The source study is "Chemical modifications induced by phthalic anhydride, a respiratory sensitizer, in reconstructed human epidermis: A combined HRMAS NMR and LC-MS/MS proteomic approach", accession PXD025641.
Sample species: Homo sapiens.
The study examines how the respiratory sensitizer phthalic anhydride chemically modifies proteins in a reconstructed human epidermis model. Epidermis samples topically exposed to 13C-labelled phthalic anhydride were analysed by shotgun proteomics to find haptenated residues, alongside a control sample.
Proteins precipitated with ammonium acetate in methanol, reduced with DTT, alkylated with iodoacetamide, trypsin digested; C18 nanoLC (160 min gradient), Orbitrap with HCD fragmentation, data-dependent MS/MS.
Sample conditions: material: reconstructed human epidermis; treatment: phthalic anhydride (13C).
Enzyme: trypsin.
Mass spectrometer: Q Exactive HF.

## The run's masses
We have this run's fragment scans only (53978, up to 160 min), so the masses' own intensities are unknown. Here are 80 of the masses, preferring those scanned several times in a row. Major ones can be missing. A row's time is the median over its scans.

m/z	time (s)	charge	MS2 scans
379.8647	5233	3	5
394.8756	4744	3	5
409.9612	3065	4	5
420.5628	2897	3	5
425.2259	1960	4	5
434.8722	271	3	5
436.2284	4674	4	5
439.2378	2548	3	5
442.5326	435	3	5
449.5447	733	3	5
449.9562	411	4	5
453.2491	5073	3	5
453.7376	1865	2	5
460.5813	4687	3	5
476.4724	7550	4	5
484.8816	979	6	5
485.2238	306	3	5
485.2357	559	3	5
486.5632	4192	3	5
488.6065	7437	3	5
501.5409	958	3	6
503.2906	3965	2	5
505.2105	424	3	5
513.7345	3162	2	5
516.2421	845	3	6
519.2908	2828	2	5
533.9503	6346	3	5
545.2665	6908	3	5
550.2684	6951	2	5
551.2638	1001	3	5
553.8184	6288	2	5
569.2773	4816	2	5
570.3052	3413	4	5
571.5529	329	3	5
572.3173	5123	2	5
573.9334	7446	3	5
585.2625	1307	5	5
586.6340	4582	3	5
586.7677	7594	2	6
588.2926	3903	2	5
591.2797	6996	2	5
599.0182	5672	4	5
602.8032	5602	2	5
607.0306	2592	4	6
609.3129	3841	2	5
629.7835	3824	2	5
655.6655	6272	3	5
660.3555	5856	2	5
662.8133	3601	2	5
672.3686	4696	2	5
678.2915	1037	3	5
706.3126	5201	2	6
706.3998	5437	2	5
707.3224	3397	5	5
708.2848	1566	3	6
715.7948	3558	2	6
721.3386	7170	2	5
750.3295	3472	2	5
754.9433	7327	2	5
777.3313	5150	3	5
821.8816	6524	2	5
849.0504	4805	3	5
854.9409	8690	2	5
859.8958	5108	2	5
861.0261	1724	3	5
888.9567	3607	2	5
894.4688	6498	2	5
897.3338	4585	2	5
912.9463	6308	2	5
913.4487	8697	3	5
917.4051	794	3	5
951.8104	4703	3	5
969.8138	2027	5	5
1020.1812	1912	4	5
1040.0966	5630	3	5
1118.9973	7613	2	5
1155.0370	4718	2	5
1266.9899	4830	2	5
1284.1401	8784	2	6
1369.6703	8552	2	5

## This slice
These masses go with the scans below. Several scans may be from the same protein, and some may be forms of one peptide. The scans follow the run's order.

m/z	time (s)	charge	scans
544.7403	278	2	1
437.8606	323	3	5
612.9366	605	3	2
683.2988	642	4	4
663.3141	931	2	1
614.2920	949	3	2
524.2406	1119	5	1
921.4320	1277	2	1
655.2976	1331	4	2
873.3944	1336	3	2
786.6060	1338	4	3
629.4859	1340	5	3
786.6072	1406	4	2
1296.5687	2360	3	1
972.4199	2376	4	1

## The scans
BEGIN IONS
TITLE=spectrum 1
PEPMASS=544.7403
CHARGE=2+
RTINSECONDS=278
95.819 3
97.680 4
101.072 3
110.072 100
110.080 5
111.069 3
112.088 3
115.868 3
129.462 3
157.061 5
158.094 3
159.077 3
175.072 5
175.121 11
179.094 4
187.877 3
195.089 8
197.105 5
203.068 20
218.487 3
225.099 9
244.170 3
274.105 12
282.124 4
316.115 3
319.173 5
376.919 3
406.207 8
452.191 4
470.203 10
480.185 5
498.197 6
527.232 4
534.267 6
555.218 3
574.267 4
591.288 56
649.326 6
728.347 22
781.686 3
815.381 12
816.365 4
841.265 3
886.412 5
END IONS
Best match: SDASHGQSGSR (near certain, 99%)
From: Filaggrin (FLG, P20930)
Fragment ions: 101.072 immonium Q; 110.072 immonium H; 112.088 immonium R-NH3; 158.094 y1-NH3; 159.077 internal-AS; 175.072 a2; 175.121 y1; 195.089 internal-HG; 197.105 internal-SH-CO; 203.068 b2; 225.099 internal-SH; 274.105 b3; 282.124 internal-SHG; 319.173 y3; 406.207 y4; 470.203 a5; 480.185 b5-H2O; 498.197 b5; 534.267 y5; 555.218 b6; 574.267 y6-NH3; 591.288 y6; 728.347 y7; 815.381 y8; 886.412 y9

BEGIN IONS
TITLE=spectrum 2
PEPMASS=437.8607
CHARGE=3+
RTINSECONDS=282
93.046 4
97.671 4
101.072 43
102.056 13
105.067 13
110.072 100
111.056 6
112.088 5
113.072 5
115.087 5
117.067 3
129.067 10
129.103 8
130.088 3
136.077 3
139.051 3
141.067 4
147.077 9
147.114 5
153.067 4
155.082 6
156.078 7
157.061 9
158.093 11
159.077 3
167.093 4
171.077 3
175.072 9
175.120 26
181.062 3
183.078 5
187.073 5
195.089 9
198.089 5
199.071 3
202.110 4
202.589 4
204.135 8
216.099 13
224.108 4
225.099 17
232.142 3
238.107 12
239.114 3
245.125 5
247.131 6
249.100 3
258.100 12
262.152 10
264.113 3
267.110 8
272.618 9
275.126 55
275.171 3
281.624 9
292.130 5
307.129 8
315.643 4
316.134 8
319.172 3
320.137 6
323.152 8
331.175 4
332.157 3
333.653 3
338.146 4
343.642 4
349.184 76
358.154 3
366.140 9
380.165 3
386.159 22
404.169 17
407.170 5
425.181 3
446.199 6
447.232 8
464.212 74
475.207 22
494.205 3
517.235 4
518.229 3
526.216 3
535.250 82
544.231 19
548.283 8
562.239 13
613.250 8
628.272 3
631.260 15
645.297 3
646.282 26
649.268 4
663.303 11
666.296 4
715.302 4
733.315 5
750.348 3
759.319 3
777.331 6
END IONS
Best match: HHEASSQADSSR (near certain, 99%)
From: Filaggrin (FLG, P20930)
Fragment ions: 101.072 immonium Q; 102.056 immonium E; 110.072 immonium H; 112.088 immonium R-NH3; 141.067 internal-AS-H2O; 147.077 internal-SS-CO; 157.061 internal-SS-H2O; 158.093 y1-NH3; 159.077 internal-AS; 175.072 internal-SS; 175.120 y1; 187.073 internal-AD; 198.089 internal-SQ-H2O; 202.589 b3++; 216.099 internal-SQ; 238.107 b4++; 239.114 internal-HE-CO; 245.125 y2-NH3; 247.131 a2; 249.100 internal-HE-H2O; 262.152 y2; 267.110 internal-HE; 272.618 b5-H2O++; 275.126 b2; 281.624 b5++; 316.134 b6-H2O++; 320.137 internal-HEA-H2O; 323.152 y6-H2O++; 331.175 y3-H2O; 332.157 y6++; 338.146 internal-HEA; 349.184 y3; 380.165 b7-H2O++; 386.159 b3-H2O; 404.169 b3; 425.181 internal-HEAS; 446.199 y4-H2O; 464.212 y4; 475.207 b4; 517.235 y5-H2O; 535.250 y5; 544.231 b5-H2O; 562.239 b5; 631.260 b6-H2O; 645.297 y6-H2O; 646.282 y6-NH3; 649.268 b6; 663.303 y6; 733.315 y7-NH3; 750.348 y7; 759.319 b7-H2O; 777.331 b7

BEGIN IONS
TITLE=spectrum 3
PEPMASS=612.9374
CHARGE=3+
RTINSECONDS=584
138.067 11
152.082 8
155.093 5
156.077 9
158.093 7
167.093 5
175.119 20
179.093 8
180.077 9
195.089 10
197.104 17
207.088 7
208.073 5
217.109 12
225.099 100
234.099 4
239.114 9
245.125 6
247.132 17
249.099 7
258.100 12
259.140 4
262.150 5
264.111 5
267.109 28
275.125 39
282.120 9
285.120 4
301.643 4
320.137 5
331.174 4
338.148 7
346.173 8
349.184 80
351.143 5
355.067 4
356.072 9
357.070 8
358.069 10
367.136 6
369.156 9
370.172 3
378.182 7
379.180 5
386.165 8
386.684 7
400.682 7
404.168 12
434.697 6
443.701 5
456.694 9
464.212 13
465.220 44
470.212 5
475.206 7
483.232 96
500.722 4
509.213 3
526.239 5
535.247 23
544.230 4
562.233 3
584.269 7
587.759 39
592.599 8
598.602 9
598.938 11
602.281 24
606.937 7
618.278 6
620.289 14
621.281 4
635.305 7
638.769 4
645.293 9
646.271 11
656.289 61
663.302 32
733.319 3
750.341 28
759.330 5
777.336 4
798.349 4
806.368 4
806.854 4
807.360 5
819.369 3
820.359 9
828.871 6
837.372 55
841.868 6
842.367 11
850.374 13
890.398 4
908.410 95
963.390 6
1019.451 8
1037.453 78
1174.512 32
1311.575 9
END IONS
Against scan 2, the neutral mass is about 525.23 Da heavier. The peaks in common include scan 2's y1, y2, y3, y4, y5 and y7. Shifted by that mass, divided by the ion's charge: scan 2's b4++ to 500.722 (b9++ here), b6 to 1174.512 (b11 here).
Best match: HSGSR(cit)HHEASSQADSSR (very likely, 90%)
From: Filaggrin (FLG, P20930)
Fragment ions: 158.093 y1-NH3; 175.119 y1; 197.104 a2; 207.088 b2-H2O; 225.099 b2; 239.114 internal-HE-CO; 245.125 y2-NH3; 247.132 internal-HH-CO; 249.099 internal-HE-H2O; 262.150 y2; 264.111 b3-H2O; 267.109 internal-HE; 275.125 internal-HH; 282.120 b3; 320.137 internal-HEA-H2O; 331.174 y3-H2O; 338.148 internal-HEA; 349.184 y3; 351.143 b4-H2O; 369.156 b4; 400.682 b7++; 404.168 internal-HHE; 456.694 b8-NH3++; 464.212 y4; 475.206 internal-HHEA; 500.722 b9++; 509.213 b5-NH3; 526.239 b5; 535.247 y5; 587.759 b11++; 606.937 precursor-H2O+++; 635.305 a6; 645.293 b6-H2O; 646.271 b6-NH3; 656.289 y12++; 663.302 b6; 733.319 y7-NH3; 750.341 y7; 798.349 y15-NH3++; 806.854 y15++; 807.360 y15++ isotope; 819.369 y8-H2O; 837.372 y8; 841.868 y16-NH3++; 842.367 y16-NH3++ isotope; 850.374 y16++; 890.398 y9-H2O; 908.410 y9; 1019.451 y10-H2O; 1037.453 y10; 1174.512 b11; 1311.575 y12

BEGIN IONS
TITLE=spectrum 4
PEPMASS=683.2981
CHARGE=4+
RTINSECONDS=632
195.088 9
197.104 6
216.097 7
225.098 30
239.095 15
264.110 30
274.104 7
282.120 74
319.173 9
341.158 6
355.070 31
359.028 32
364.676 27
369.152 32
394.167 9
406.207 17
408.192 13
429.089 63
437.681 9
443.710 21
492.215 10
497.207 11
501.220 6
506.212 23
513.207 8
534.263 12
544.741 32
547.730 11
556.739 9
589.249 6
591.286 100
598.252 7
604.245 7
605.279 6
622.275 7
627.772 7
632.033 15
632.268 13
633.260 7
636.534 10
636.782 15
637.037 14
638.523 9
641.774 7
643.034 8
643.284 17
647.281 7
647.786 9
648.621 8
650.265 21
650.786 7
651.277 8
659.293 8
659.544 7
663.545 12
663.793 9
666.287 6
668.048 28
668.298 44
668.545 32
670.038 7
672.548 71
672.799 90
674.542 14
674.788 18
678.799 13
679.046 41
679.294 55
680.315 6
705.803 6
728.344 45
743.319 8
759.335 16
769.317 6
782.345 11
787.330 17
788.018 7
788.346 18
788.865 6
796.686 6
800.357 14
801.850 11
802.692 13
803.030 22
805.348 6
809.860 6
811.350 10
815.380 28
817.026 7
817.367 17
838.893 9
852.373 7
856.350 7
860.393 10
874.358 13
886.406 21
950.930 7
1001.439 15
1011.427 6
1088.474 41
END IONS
Compared with scan 1, this peptide measures about 1641.70 Da heavier. Shared peaks include that scan's y3, y4, y5, y6, y7, y8 and y9.
Best match: SGHSGSHHSHTTSQGR(cit)SDASHGQSGSR (very likely, 90%)
From: Filaggrin (FLG, P20930)
Fragment ions: 195.088 internal-GH; 197.104 internal-HS-CO; 216.097 internal-SQ; 225.098 internal-HS; 264.110 b3-H2O; 274.104 internal-SDA; 282.120 b3; 319.173 y3; 341.158 a4; 364.676 y7++; 369.152 b4; 394.167 b8++; 406.207 y4; 408.192 y8++; 437.681 b9++; 443.710 y9++; 492.215 y10-H2O++; 497.207 b10-H2O++; 501.220 y10++; 506.212 b10++; 513.207 b6; 534.263 y5; 544.741 y11++; 547.730 b11-H2O++; 556.739 b11++; 591.286 y6; 598.252 b12-H2O++; 622.275 a7; 641.774 b13-H2O++; 643.284 y13-NH3++; 648.621 y19+++; 650.265 b7; 678.799 precursor-H2O++++; 679.046 precursor-NH3++++; 679.294 precursor-NH3++++ isotope; 705.803 b14-H2O++; 728.344 y7; 743.319 b15++; 759.335 y15++; 769.317 b8-H2O; 787.330 b8; 788.018 y23+++; 788.346 y23+++ isotope; 809.860 y16++; 815.380 y8; 817.026 y24+++; 817.367 y24+++ isotope; 856.350 b9-H2O; 860.393 y17++; 874.358 b9; 886.406 y9; 1001.439 y10; 1011.427 b10; 1088.474 y11

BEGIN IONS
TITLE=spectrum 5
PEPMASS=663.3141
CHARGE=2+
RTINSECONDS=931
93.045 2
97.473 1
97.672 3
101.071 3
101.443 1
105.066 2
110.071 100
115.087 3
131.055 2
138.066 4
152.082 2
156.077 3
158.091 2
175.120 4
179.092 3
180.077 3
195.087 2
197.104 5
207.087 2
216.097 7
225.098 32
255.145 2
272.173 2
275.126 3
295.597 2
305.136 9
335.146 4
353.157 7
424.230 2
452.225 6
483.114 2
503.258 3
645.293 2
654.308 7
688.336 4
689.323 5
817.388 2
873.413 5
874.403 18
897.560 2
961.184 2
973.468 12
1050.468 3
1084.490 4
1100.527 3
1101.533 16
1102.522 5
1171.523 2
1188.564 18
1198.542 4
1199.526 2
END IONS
Best match: HSQVGQGQ(deam)SSGPR (toss-up, 60%); else HSQVGQ(deam)GQSSGPR (toss-up, 40%)
Localization is not certain.
From: Filaggrin (FLG, P20930)
Fragment ions (first sequence): 101.071 immonium Q; 110.071 immonium H; 158.091 y1-NH3; 175.120 y1; 197.104 a2; 207.087 b2-H2O; 216.097 internal-SQ; 225.098 b2; 255.145 y2-NH3; 272.173 y2; 335.146 b3-H2O; 353.157 b3; 424.230 a4; 452.225 b4; 503.258 y5; 654.308 precursor-H2O++; 689.323 y7; 817.388 y8; 874.403 y9; 973.468 y10; 1101.533 y11; 1188.564 y12

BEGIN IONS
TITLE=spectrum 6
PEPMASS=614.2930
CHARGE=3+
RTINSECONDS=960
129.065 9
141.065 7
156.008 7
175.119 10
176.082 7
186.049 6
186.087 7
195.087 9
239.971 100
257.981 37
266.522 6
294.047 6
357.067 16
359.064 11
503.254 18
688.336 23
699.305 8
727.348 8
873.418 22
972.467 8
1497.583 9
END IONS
Best match: ADSSRHSQVGQGQSSGPR (very likely, 90%)
From: Filaggrin (FLG, P20930)
Fragment ions: 175.119 y1; 503.254 y5; 688.336 y7; 873.418 y9

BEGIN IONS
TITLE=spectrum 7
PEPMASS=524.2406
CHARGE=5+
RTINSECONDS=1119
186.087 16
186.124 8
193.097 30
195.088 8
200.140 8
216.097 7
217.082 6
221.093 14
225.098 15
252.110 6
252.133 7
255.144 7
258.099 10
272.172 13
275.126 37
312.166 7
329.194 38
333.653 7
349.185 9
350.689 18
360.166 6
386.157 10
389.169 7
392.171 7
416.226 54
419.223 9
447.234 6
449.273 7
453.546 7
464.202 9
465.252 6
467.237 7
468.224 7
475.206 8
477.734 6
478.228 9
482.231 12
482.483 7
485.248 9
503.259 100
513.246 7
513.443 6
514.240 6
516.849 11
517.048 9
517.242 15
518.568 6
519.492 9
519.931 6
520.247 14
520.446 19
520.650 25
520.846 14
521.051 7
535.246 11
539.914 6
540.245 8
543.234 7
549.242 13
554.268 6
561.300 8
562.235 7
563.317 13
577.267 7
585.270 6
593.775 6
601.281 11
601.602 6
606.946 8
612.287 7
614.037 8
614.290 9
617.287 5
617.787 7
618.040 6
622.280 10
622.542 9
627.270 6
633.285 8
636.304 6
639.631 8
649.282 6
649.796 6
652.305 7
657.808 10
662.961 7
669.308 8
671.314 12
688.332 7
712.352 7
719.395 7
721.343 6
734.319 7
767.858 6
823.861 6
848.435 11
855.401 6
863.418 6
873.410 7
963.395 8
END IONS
Compared with scan 6, the neutral mass is about 776.31 Da heavier. The peaks in common include that scan's y5, y7 and y9.
Best match: HHEASSQADSSRHSQVGQGQSSGPR (near certain, 99%)
From: Filaggrin (FLG, P20930)
Fragment ions: 186.087 internal-GQ; 216.097 internal-SQ; 225.098 internal-HS; 252.133 y5++; 255.144 y2-NH3; 272.172 y2; 275.126 b2; 312.166 y3-NH3; 329.194 y3; 386.157 b3-H2O; 389.169 b7++; 416.226 y4; 475.206 b4; 477.734 y10-H2O++; 478.228 y10-NH3++; 485.248 y5-H2O; 503.259 y5; 520.650 precursor-H2O^5; 520.846 precursor-NH3^5; 521.051 precursor-NH3^5 isotope; 549.242 b15+++; 562.235 b5; 601.281 b17+++; 614.290 y18+++; 662.961 b19+++; 671.314 y7-NH3; 688.332 y7; 855.401 y9-H2O; 873.410 y9; 963.395 b9

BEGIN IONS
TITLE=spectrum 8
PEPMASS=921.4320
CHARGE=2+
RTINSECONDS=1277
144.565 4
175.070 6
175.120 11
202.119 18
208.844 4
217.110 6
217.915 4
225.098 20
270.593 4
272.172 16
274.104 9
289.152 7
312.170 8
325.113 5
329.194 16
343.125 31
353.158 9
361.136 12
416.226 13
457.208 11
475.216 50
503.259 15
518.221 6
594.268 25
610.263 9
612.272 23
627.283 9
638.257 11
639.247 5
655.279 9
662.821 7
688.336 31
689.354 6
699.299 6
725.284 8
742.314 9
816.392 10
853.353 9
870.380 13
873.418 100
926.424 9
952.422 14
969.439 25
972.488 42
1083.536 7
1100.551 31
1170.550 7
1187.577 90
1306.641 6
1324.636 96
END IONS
Against scan 6, the neutral mass is about 0.99 Da heavier. Shared peaks include scan 6's y1, y5, y7 and y9.
Best match: ADSSR(cit)HSQVGQGQSSGPR (very likely, 90%)
From: Filaggrin (FLG, P20930)
Fragment ions: 175.070 internal-SS; 175.120 y1; 225.098 internal-HS; 272.172 y2; 274.104 b3; 312.170 y3-NH3; 329.194 y3; 343.125 b4-H2O; 353.158 internal-HSQ; 361.136 b4; 416.226 y4; 503.259 y5; 518.221 b5; 627.283 a6; 638.257 b6-NH3; 655.279 b6; 662.821 y13++; 688.336 y7; 725.284 b7-NH3; 742.314 b7; 816.392 y8; 870.380 b8; 873.418 y9; 952.422 b9-NH3; 969.439 b9; 972.488 y10; 1100.551 y11; 1170.550 y12-NH3; 1187.577 y12; 1324.636 y13

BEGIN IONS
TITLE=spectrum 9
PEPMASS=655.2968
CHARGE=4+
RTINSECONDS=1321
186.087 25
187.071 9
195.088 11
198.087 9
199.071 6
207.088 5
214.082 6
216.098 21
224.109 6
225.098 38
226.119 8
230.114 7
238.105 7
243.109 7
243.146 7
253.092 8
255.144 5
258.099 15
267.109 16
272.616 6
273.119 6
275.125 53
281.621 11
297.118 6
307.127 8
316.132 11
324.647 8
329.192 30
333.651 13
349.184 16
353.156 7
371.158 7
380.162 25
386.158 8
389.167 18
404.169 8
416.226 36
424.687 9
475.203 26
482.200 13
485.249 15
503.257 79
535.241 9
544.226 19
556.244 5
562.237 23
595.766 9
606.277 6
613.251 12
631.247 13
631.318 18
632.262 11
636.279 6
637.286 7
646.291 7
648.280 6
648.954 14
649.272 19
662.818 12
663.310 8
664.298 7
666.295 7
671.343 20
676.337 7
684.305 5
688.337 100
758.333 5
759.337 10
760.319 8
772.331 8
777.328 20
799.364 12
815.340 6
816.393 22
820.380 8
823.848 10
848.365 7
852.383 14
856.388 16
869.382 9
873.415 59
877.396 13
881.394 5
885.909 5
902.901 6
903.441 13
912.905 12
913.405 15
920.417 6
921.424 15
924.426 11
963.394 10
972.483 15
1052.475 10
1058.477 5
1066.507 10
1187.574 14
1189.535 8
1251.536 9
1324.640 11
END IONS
Relative to scan 7, the neutral mass is about 0.99 Da heavier. Recurring here: that scan's b5, b7++, b9, y3, y4, y5, y7 and y9.
Best match: HHEASSQADSSR(cit)HSQVGQGQSSGPR (very likely, 90%)
From: Filaggrin (FLG, P20930)
Fragment ions: 186.087 internal-GQ; 187.071 internal-AD; 198.087 internal-SQ-H2O; 207.088 internal-HS-H2O; 216.098 internal-SQ; 225.098 internal-HS; 238.105 b4++; 243.109 internal-GQG; 255.144 y2-NH3; 267.109 internal-HE; 272.616 b5-H2O++; 273.119 internal-GQS; 275.125 b2; 281.621 b5++; 316.132 b6-H2O++; 329.192 y3; 353.156 internal-HSQ; 380.162 b7-H2O++; 386.158 b3-H2O; 389.167 b7++; 404.169 b3; 416.226 y4; 424.687 b8++; 475.203 b4; 482.200 b9++; 485.249 y5-H2O; 503.257 y5; 544.226 b5-H2O; 562.237 b5; 631.318 y6; 649.272 b6; 662.818 y13++; 688.337 y7; 777.328 b7; 799.364 y8-NH3; 815.340 b15-NH3++; 816.393 y8; 823.848 b15++; 848.365 b8; 856.388 y9-NH3; 873.415 y9; 877.396 y17-NH3++; 885.909 y17++; 912.905 y18-NH3++; 913.405 y18-NH3++ isotope; 921.424 y18++; 963.394 b9; 972.483 y10; 1058.477 b20++; 1187.574 y12; 1324.640 y13

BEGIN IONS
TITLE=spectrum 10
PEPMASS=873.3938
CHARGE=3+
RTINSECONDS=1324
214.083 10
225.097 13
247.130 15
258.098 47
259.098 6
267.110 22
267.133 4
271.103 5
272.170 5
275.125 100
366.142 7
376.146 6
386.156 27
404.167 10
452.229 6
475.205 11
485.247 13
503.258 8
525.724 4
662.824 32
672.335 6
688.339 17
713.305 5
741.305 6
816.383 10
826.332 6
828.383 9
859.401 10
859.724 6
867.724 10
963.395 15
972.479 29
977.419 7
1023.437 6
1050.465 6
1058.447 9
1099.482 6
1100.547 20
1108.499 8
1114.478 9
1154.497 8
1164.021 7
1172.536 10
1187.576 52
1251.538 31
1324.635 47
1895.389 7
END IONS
Same neutral mass as scan 9, in a different charge state and at about the same time. The peaks in common include scan 9's b9, y5, y7, y8, y10, y12, y13 and y13++.
Best match: HHEASSQADSSR(cit)HSQVGQGQSSGPR (very likely, 90%)
From: Filaggrin (FLG, P20930)
Fragment ions: 225.097 internal-HS; 247.130 a2; 267.110 internal-HE; 272.170 y2; 275.125 b2; 386.156 b3-H2O; 404.167 b3; 452.229 internal-HSQV; 475.205 b4; 485.247 y5-H2O; 503.258 y5; 525.724 b10++; 662.824 y13++; 688.339 y7; 816.383 y8; 828.383 y16++; 867.724 precursor-NH3+++; 963.395 b9; 972.479 y10; 1058.447 b20++; 1099.482 y22-NH3++; 1100.547 y11; 1164.021 y23-NH3++; 1172.536 y23++; 1187.576 y12; 1324.635 y13

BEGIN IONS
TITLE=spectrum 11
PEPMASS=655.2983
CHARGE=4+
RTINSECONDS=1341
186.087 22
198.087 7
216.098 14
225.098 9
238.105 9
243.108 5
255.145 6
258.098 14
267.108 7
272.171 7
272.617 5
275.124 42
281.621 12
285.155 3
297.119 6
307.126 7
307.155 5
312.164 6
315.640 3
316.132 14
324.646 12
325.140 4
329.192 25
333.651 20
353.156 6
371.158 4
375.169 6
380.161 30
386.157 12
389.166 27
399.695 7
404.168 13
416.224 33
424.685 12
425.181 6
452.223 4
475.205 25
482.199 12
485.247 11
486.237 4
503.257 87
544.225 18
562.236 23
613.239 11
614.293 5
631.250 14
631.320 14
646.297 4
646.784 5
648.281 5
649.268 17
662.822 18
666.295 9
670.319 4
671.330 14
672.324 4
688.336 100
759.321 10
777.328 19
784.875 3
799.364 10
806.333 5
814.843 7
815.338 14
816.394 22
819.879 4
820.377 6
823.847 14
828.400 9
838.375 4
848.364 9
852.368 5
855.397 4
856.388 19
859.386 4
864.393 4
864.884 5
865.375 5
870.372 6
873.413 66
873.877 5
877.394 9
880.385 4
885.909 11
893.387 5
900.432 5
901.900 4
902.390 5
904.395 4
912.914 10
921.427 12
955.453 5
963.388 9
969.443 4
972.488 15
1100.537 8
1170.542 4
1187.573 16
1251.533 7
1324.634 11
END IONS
The same neutral mass as scan 10, at another charge and at about the same time. Shared peaks include that scan's y7, y8, y10, y11, y12, y13, y13++ and y16++.
Best match: HHEASSQADSSR(cit)HSQVGQGQSSGPR (very likely, 90%)
From: Filaggrin (FLG, P20930)
Fragment ions: 186.087 internal-GQ; 198.087 internal-SQ-H2O; 216.098 internal-SQ; 225.098 internal-HS; 238.105 b4++; 243.108 internal-GQG; 255.145 y2-NH3; 267.108 internal-HE; 272.171 y2; 272.617 b5-H2O++; 275.124 b2; 281.621 b5++; 285.155 internal-QVG; 307.155 y6-H2O++; 312.164 y3-NH3; 316.132 b6-H2O++; 325.140 b6++; 329.192 y3; 353.156 internal-HSQ; 380.161 b7-H2O++; 386.157 b3-H2O; 389.166 b7++; 399.695 y8-H2O++; 404.168 b3; 416.224 y4; 424.685 b8++; 452.223 internal-HSQV; 475.205 b4; 482.199 b9++; 485.247 y5-H2O; 503.257 y5; 544.225 b5-H2O; 562.236 b5; 614.293 y6-NH3; 631.320 y6; 649.268 b6; 662.822 y13++; 670.319 y7-H2O; 688.336 y7; 759.321 b7-H2O; 777.328 b7; 784.875 y15++; 799.364 y8-NH3; 814.843 b15-H2O++; 815.338 b15-NH3++; 816.394 y8; 819.879 y16-NH3++; 820.377 y16-NH3++ isotope; 823.847 b15++; 828.400 y16++; 848.364 b8; 856.388 y9-NH3; 873.413 y9; 877.394 y17-NH3++; 885.909 y17++; 893.387 b17-NH3++; 901.900 b17++; 912.914 y18-NH3++; 921.427 y18++; 955.453 y10-NH3; 963.388 b9; 972.488 y10; 1100.537 y11; 1170.542 y12-NH3; 1187.573 y12; 1324.634 y13

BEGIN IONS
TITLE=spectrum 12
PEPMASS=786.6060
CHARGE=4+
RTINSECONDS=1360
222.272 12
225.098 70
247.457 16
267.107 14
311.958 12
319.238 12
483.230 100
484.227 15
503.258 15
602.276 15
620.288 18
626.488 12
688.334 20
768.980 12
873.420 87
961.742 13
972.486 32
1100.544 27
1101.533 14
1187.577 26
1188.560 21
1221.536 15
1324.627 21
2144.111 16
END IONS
Best match: HSGSRHHEASSQ(deam)ADSSRHSQVGQGQSSGPR isolated at M+1 (long shot, 30%); else HSGSRHHEASSQADSSRHSQ(deam)VGQGQSSGPR isolated at M+1 (long shot, 30%); else HSGSRHHEASSQADSSRHSQVGQGQSSGPR isolated at M+2 (long shot, 30%)
The 1 Da shift has two readings: isotope or deamidation.
From: Filaggrin (FLG, P20930)
Fragment ions (first sequence): 225.098 b2; 267.107 internal-HE; 503.258 y5; 688.334 y7; 873.420 y9; 972.486 y10; 1100.544 y11; 1187.577 y12; 1324.627 y13

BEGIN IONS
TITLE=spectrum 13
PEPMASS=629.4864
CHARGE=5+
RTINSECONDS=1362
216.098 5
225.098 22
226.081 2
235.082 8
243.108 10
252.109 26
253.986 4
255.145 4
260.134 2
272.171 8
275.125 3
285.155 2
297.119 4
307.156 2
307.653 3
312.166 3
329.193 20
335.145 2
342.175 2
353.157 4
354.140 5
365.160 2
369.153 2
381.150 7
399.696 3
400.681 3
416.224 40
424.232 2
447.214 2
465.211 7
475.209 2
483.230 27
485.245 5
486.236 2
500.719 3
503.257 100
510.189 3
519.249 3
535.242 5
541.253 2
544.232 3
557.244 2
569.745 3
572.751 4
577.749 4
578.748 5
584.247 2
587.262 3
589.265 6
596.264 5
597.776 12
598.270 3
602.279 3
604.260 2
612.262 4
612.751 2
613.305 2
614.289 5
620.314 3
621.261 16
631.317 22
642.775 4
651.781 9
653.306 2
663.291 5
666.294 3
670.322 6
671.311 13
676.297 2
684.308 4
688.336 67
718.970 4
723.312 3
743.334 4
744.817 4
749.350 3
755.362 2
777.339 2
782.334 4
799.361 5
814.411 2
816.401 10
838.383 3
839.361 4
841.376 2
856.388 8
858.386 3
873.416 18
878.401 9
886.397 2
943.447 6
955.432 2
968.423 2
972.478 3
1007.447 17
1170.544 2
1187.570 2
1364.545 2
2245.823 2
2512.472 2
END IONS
Best match: HSGSRHHEASSQ(deam)ADSSRHSQVGQGQSSGPR isolated at M+1 (very likely, 90%)
From: Filaggrin (FLG, P20930)
Fragment ions: 216.098 internal-SQ; 225.098 b2; 243.108 internal-GQG; 255.145 y2-NH3; 272.171 y2; 275.125 internal-HH; 285.155 internal-QVG; 307.156 y6-H2O++; 307.653 y6-NH3++; 312.166 y3-NH3; 329.193 y3; 335.145 internal-HSQ-H2O; 342.175 internal-VGQG; 353.157 internal-HSQ; 369.153 b4; 399.696 y8-H2O++; 416.224 y4; 485.245 y5-H2O; 486.236 y5-NH3; 503.257 y5; 535.242 b10-NH3++; 578.748 b11-NH3++; 587.262 b11++; 613.305 y6-H2O; 614.289 y18+++; 631.317 y6; 642.775 b12-H2O++; 651.781 b12++; 670.322 y7-H2O; 671.311 y7-NH3; 688.336 y7; 744.817 b14++; 782.334 b7-NH3; 799.361 b7; 816.401 y8; 856.388 y9-NH3; 873.416 y9; 972.478 y10; 1170.544 y12-NH3; 1187.570 y12

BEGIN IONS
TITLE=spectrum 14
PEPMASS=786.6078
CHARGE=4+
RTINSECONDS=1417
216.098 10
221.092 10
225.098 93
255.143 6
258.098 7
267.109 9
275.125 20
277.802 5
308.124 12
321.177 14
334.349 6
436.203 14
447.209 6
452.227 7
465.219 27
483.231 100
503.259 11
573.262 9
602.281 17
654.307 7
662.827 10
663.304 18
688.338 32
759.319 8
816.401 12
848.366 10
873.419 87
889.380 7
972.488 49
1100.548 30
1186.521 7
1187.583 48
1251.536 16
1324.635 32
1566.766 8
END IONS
Best match: HSGSRHHEASSQ(deam)ADSSRHSQVGQGQSSGPR isolated at M+1 (toss-up, 55%); else HSGSRHHEASSQADSSRHSQVGQGQSSGPR isolated at M+2 (long shot, 35%)
The 1 Da shift has two readings: isotope or deamidation.
From: Filaggrin (FLG, P20930)
Fragment ions (first sequence): 216.098 internal-SQ; 225.098 b2; 255.143 y2-NH3; 267.109 internal-HE; 275.125 internal-HH; 452.227 internal-HSQV; 503.259 y5; 654.307 y13-NH3++; 662.827 y13++; 688.338 y7; 816.401 y8; 873.419 y9; 972.488 y10; 1100.548 y11; 1187.583 y12; 1324.635 y13

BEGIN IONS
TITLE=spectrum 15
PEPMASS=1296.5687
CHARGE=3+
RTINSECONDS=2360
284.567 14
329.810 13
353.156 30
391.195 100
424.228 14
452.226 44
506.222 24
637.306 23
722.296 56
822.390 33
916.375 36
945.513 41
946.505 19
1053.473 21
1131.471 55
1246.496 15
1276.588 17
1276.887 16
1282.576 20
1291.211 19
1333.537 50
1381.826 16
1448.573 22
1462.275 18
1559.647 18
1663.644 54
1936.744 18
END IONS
Best match: HSQVGQGQSSGPRTSRNQGSSVSQDSDSQGHSEDSER isolated at M+2 (toss-up, 45%); else HSQVGQGQSSGPRTSRN(deam)QGSSVSQDSDSQGHSEDSER isolated at M+1 (long shot, 30%); else HSQVGQGQSSGPRTSRNQ(deam)GSSVSQDSDSQGHSEDSER isolated at M+1 (long shot, 5%); else HSQVGQGQSSGPRTSRNQGSSVSQ(deam)DSDSQGHSEDSER isolated at M+1 (long shot, 5%)
The 1 Da shift has two readings: isotope or deamidation.
From: Filaggrin (FLG, P20930)
Fragment ions (first sequence): 353.156 b3; 391.195 y3; 424.228 a4; 452.226 b4; 506.222 y4; 637.306 b6; 722.296 y6; 822.390 b8; 916.375 y8; 1053.473 b11; 1131.471 y10; 1246.496 y11; 1333.537 y12; 1448.573 y13; 1663.644 y15

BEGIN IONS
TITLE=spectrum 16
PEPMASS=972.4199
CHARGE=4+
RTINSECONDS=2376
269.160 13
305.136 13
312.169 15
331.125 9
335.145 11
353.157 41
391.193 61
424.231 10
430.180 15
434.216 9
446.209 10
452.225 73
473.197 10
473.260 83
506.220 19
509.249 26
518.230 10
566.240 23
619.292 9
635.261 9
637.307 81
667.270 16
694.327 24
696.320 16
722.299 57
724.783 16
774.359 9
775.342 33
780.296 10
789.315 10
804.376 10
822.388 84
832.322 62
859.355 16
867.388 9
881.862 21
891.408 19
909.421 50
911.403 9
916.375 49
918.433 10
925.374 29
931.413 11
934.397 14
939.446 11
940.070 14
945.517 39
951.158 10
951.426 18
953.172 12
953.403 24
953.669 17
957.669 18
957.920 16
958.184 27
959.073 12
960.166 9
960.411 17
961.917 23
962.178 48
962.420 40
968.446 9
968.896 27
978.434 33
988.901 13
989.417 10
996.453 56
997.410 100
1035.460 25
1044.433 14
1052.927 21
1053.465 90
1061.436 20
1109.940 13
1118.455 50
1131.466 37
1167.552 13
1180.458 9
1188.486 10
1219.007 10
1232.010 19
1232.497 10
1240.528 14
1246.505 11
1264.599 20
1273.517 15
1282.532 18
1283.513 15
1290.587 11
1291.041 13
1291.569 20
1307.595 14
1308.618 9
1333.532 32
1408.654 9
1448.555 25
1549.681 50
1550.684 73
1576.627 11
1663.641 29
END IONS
Best match: HSQVGQGQSSGPRTSRN(deam)QGSSVSQDSDSQGHSEDSER (likely, 75%); else HSQVGQGQSSGPRTSRNQGSSVSQDSDSQGHSEDSER isolated at M+1 (long shot, 10%); else HSQVGQGQSSGPRTSRNQ(deam)GSSVSQDSDSQGHSEDSER (long shot, 5%)
The 1 Da shift has two readings: isotope or deamidation.
From: Filaggrin (FLG, P20930)
Fragment ions (first sequence): 331.125 internal-SQD; 335.145 b3-H2O; 353.157 b3; 391.193 y3; 424.231 a4; 430.180 y7++; 434.216 b4-H2O; 446.209 b9-H2O++; 452.225 b4; 506.220 y4; 509.249 b5; 518.230 b11-H2O++; 566.240 y10++; 619.292 b6-H2O; 635.261 y5; 637.307 b6; 667.270 y12++; 694.327 b7; 722.299 y6; 724.783 y13++; 780.296 y14-NH3++; 804.376 b8-H2O; 822.388 b8; 832.322 y15++; 859.355 y7; 881.862 y16++; 891.408 b9-H2O; 909.421 b9; 916.375 y8; 925.374 y17++; 968.896 y18++; 978.434 b10-H2O; 988.901 y19-NH3++; 996.453 b10; 997.410 y19++; 1035.460 b11-H2O; 1044.433 y9; 1052.927 y20-NH3++; 1053.465 b11; 1061.436 y20++; 1109.940 y21-H2O++; 1131.466 y10; 1188.486 y22-NH3++; 1232.010 y23-NH3++; 1240.528 y23++; 1246.505 y11; 1282.532 y24-NH3++; 1291.041 y24++; 1333.532 y12; 1448.555 y13; 1576.627 y14; 1663.641 y15

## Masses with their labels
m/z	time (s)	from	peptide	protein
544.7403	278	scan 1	SDASHGQSGSR	FLG
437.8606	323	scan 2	HHEASSQADSSR	FLG
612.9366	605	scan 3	HSGSR(cit)HHEASSQADSSR	FLG
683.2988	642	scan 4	SGHSGSHHSHTTSQGR(cit)SDASHGQSGSR	FLG
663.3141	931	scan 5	HSQVGQGQ(deam)SSGPR (site uncertain)	FLG
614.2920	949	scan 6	ADSSRHSQVGQGQSSGPR	FLG
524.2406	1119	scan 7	HHEASSQADSSRHSQVGQGQSSGPR	FLG
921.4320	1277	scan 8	ADSSR(cit)HSQVGQGQSSGPR	FLG
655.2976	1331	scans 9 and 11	HHEASSQADSSR(cit)HSQVGQGQSSGPR	FLG
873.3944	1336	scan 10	HHEASSQADSSR(cit)HSQVGQGQSSGPR	FLG
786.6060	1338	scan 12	HSGSRHHEASSQ(deam)ADSSRHSQVGQGQSSGPR isolated at M+1 (uncertain)	FLG
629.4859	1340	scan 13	HSGSRHHEASSQ(deam)ADSSRHSQVGQGQSSGPR isolated at M+1	FLG
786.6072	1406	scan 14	HSGSRHHEASSQ(deam)ADSSRHSQVGQGQSSGPR isolated at M+1 (uncertain)	FLG
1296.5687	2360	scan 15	HSQVGQGQSSGPRTSRNQGSSVSQDSDSQGHSEDSER isolated at M+2 (uncertain)	FLG
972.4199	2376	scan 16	HSQVGQGQSSGPRTSRN(deam)QGSSVSQDSDSQGHSEDSER (uncertain)	FLG

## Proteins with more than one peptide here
- Scans 1, 2, 3, 4, 5, 6, 7, 8, 9, 10, 11, 12, 13, 14, 15 and 16: 9 peptides of Filaggrin (FLG, P20930). These scans cover residues 539-565 and 583-636 of its 4061 residues.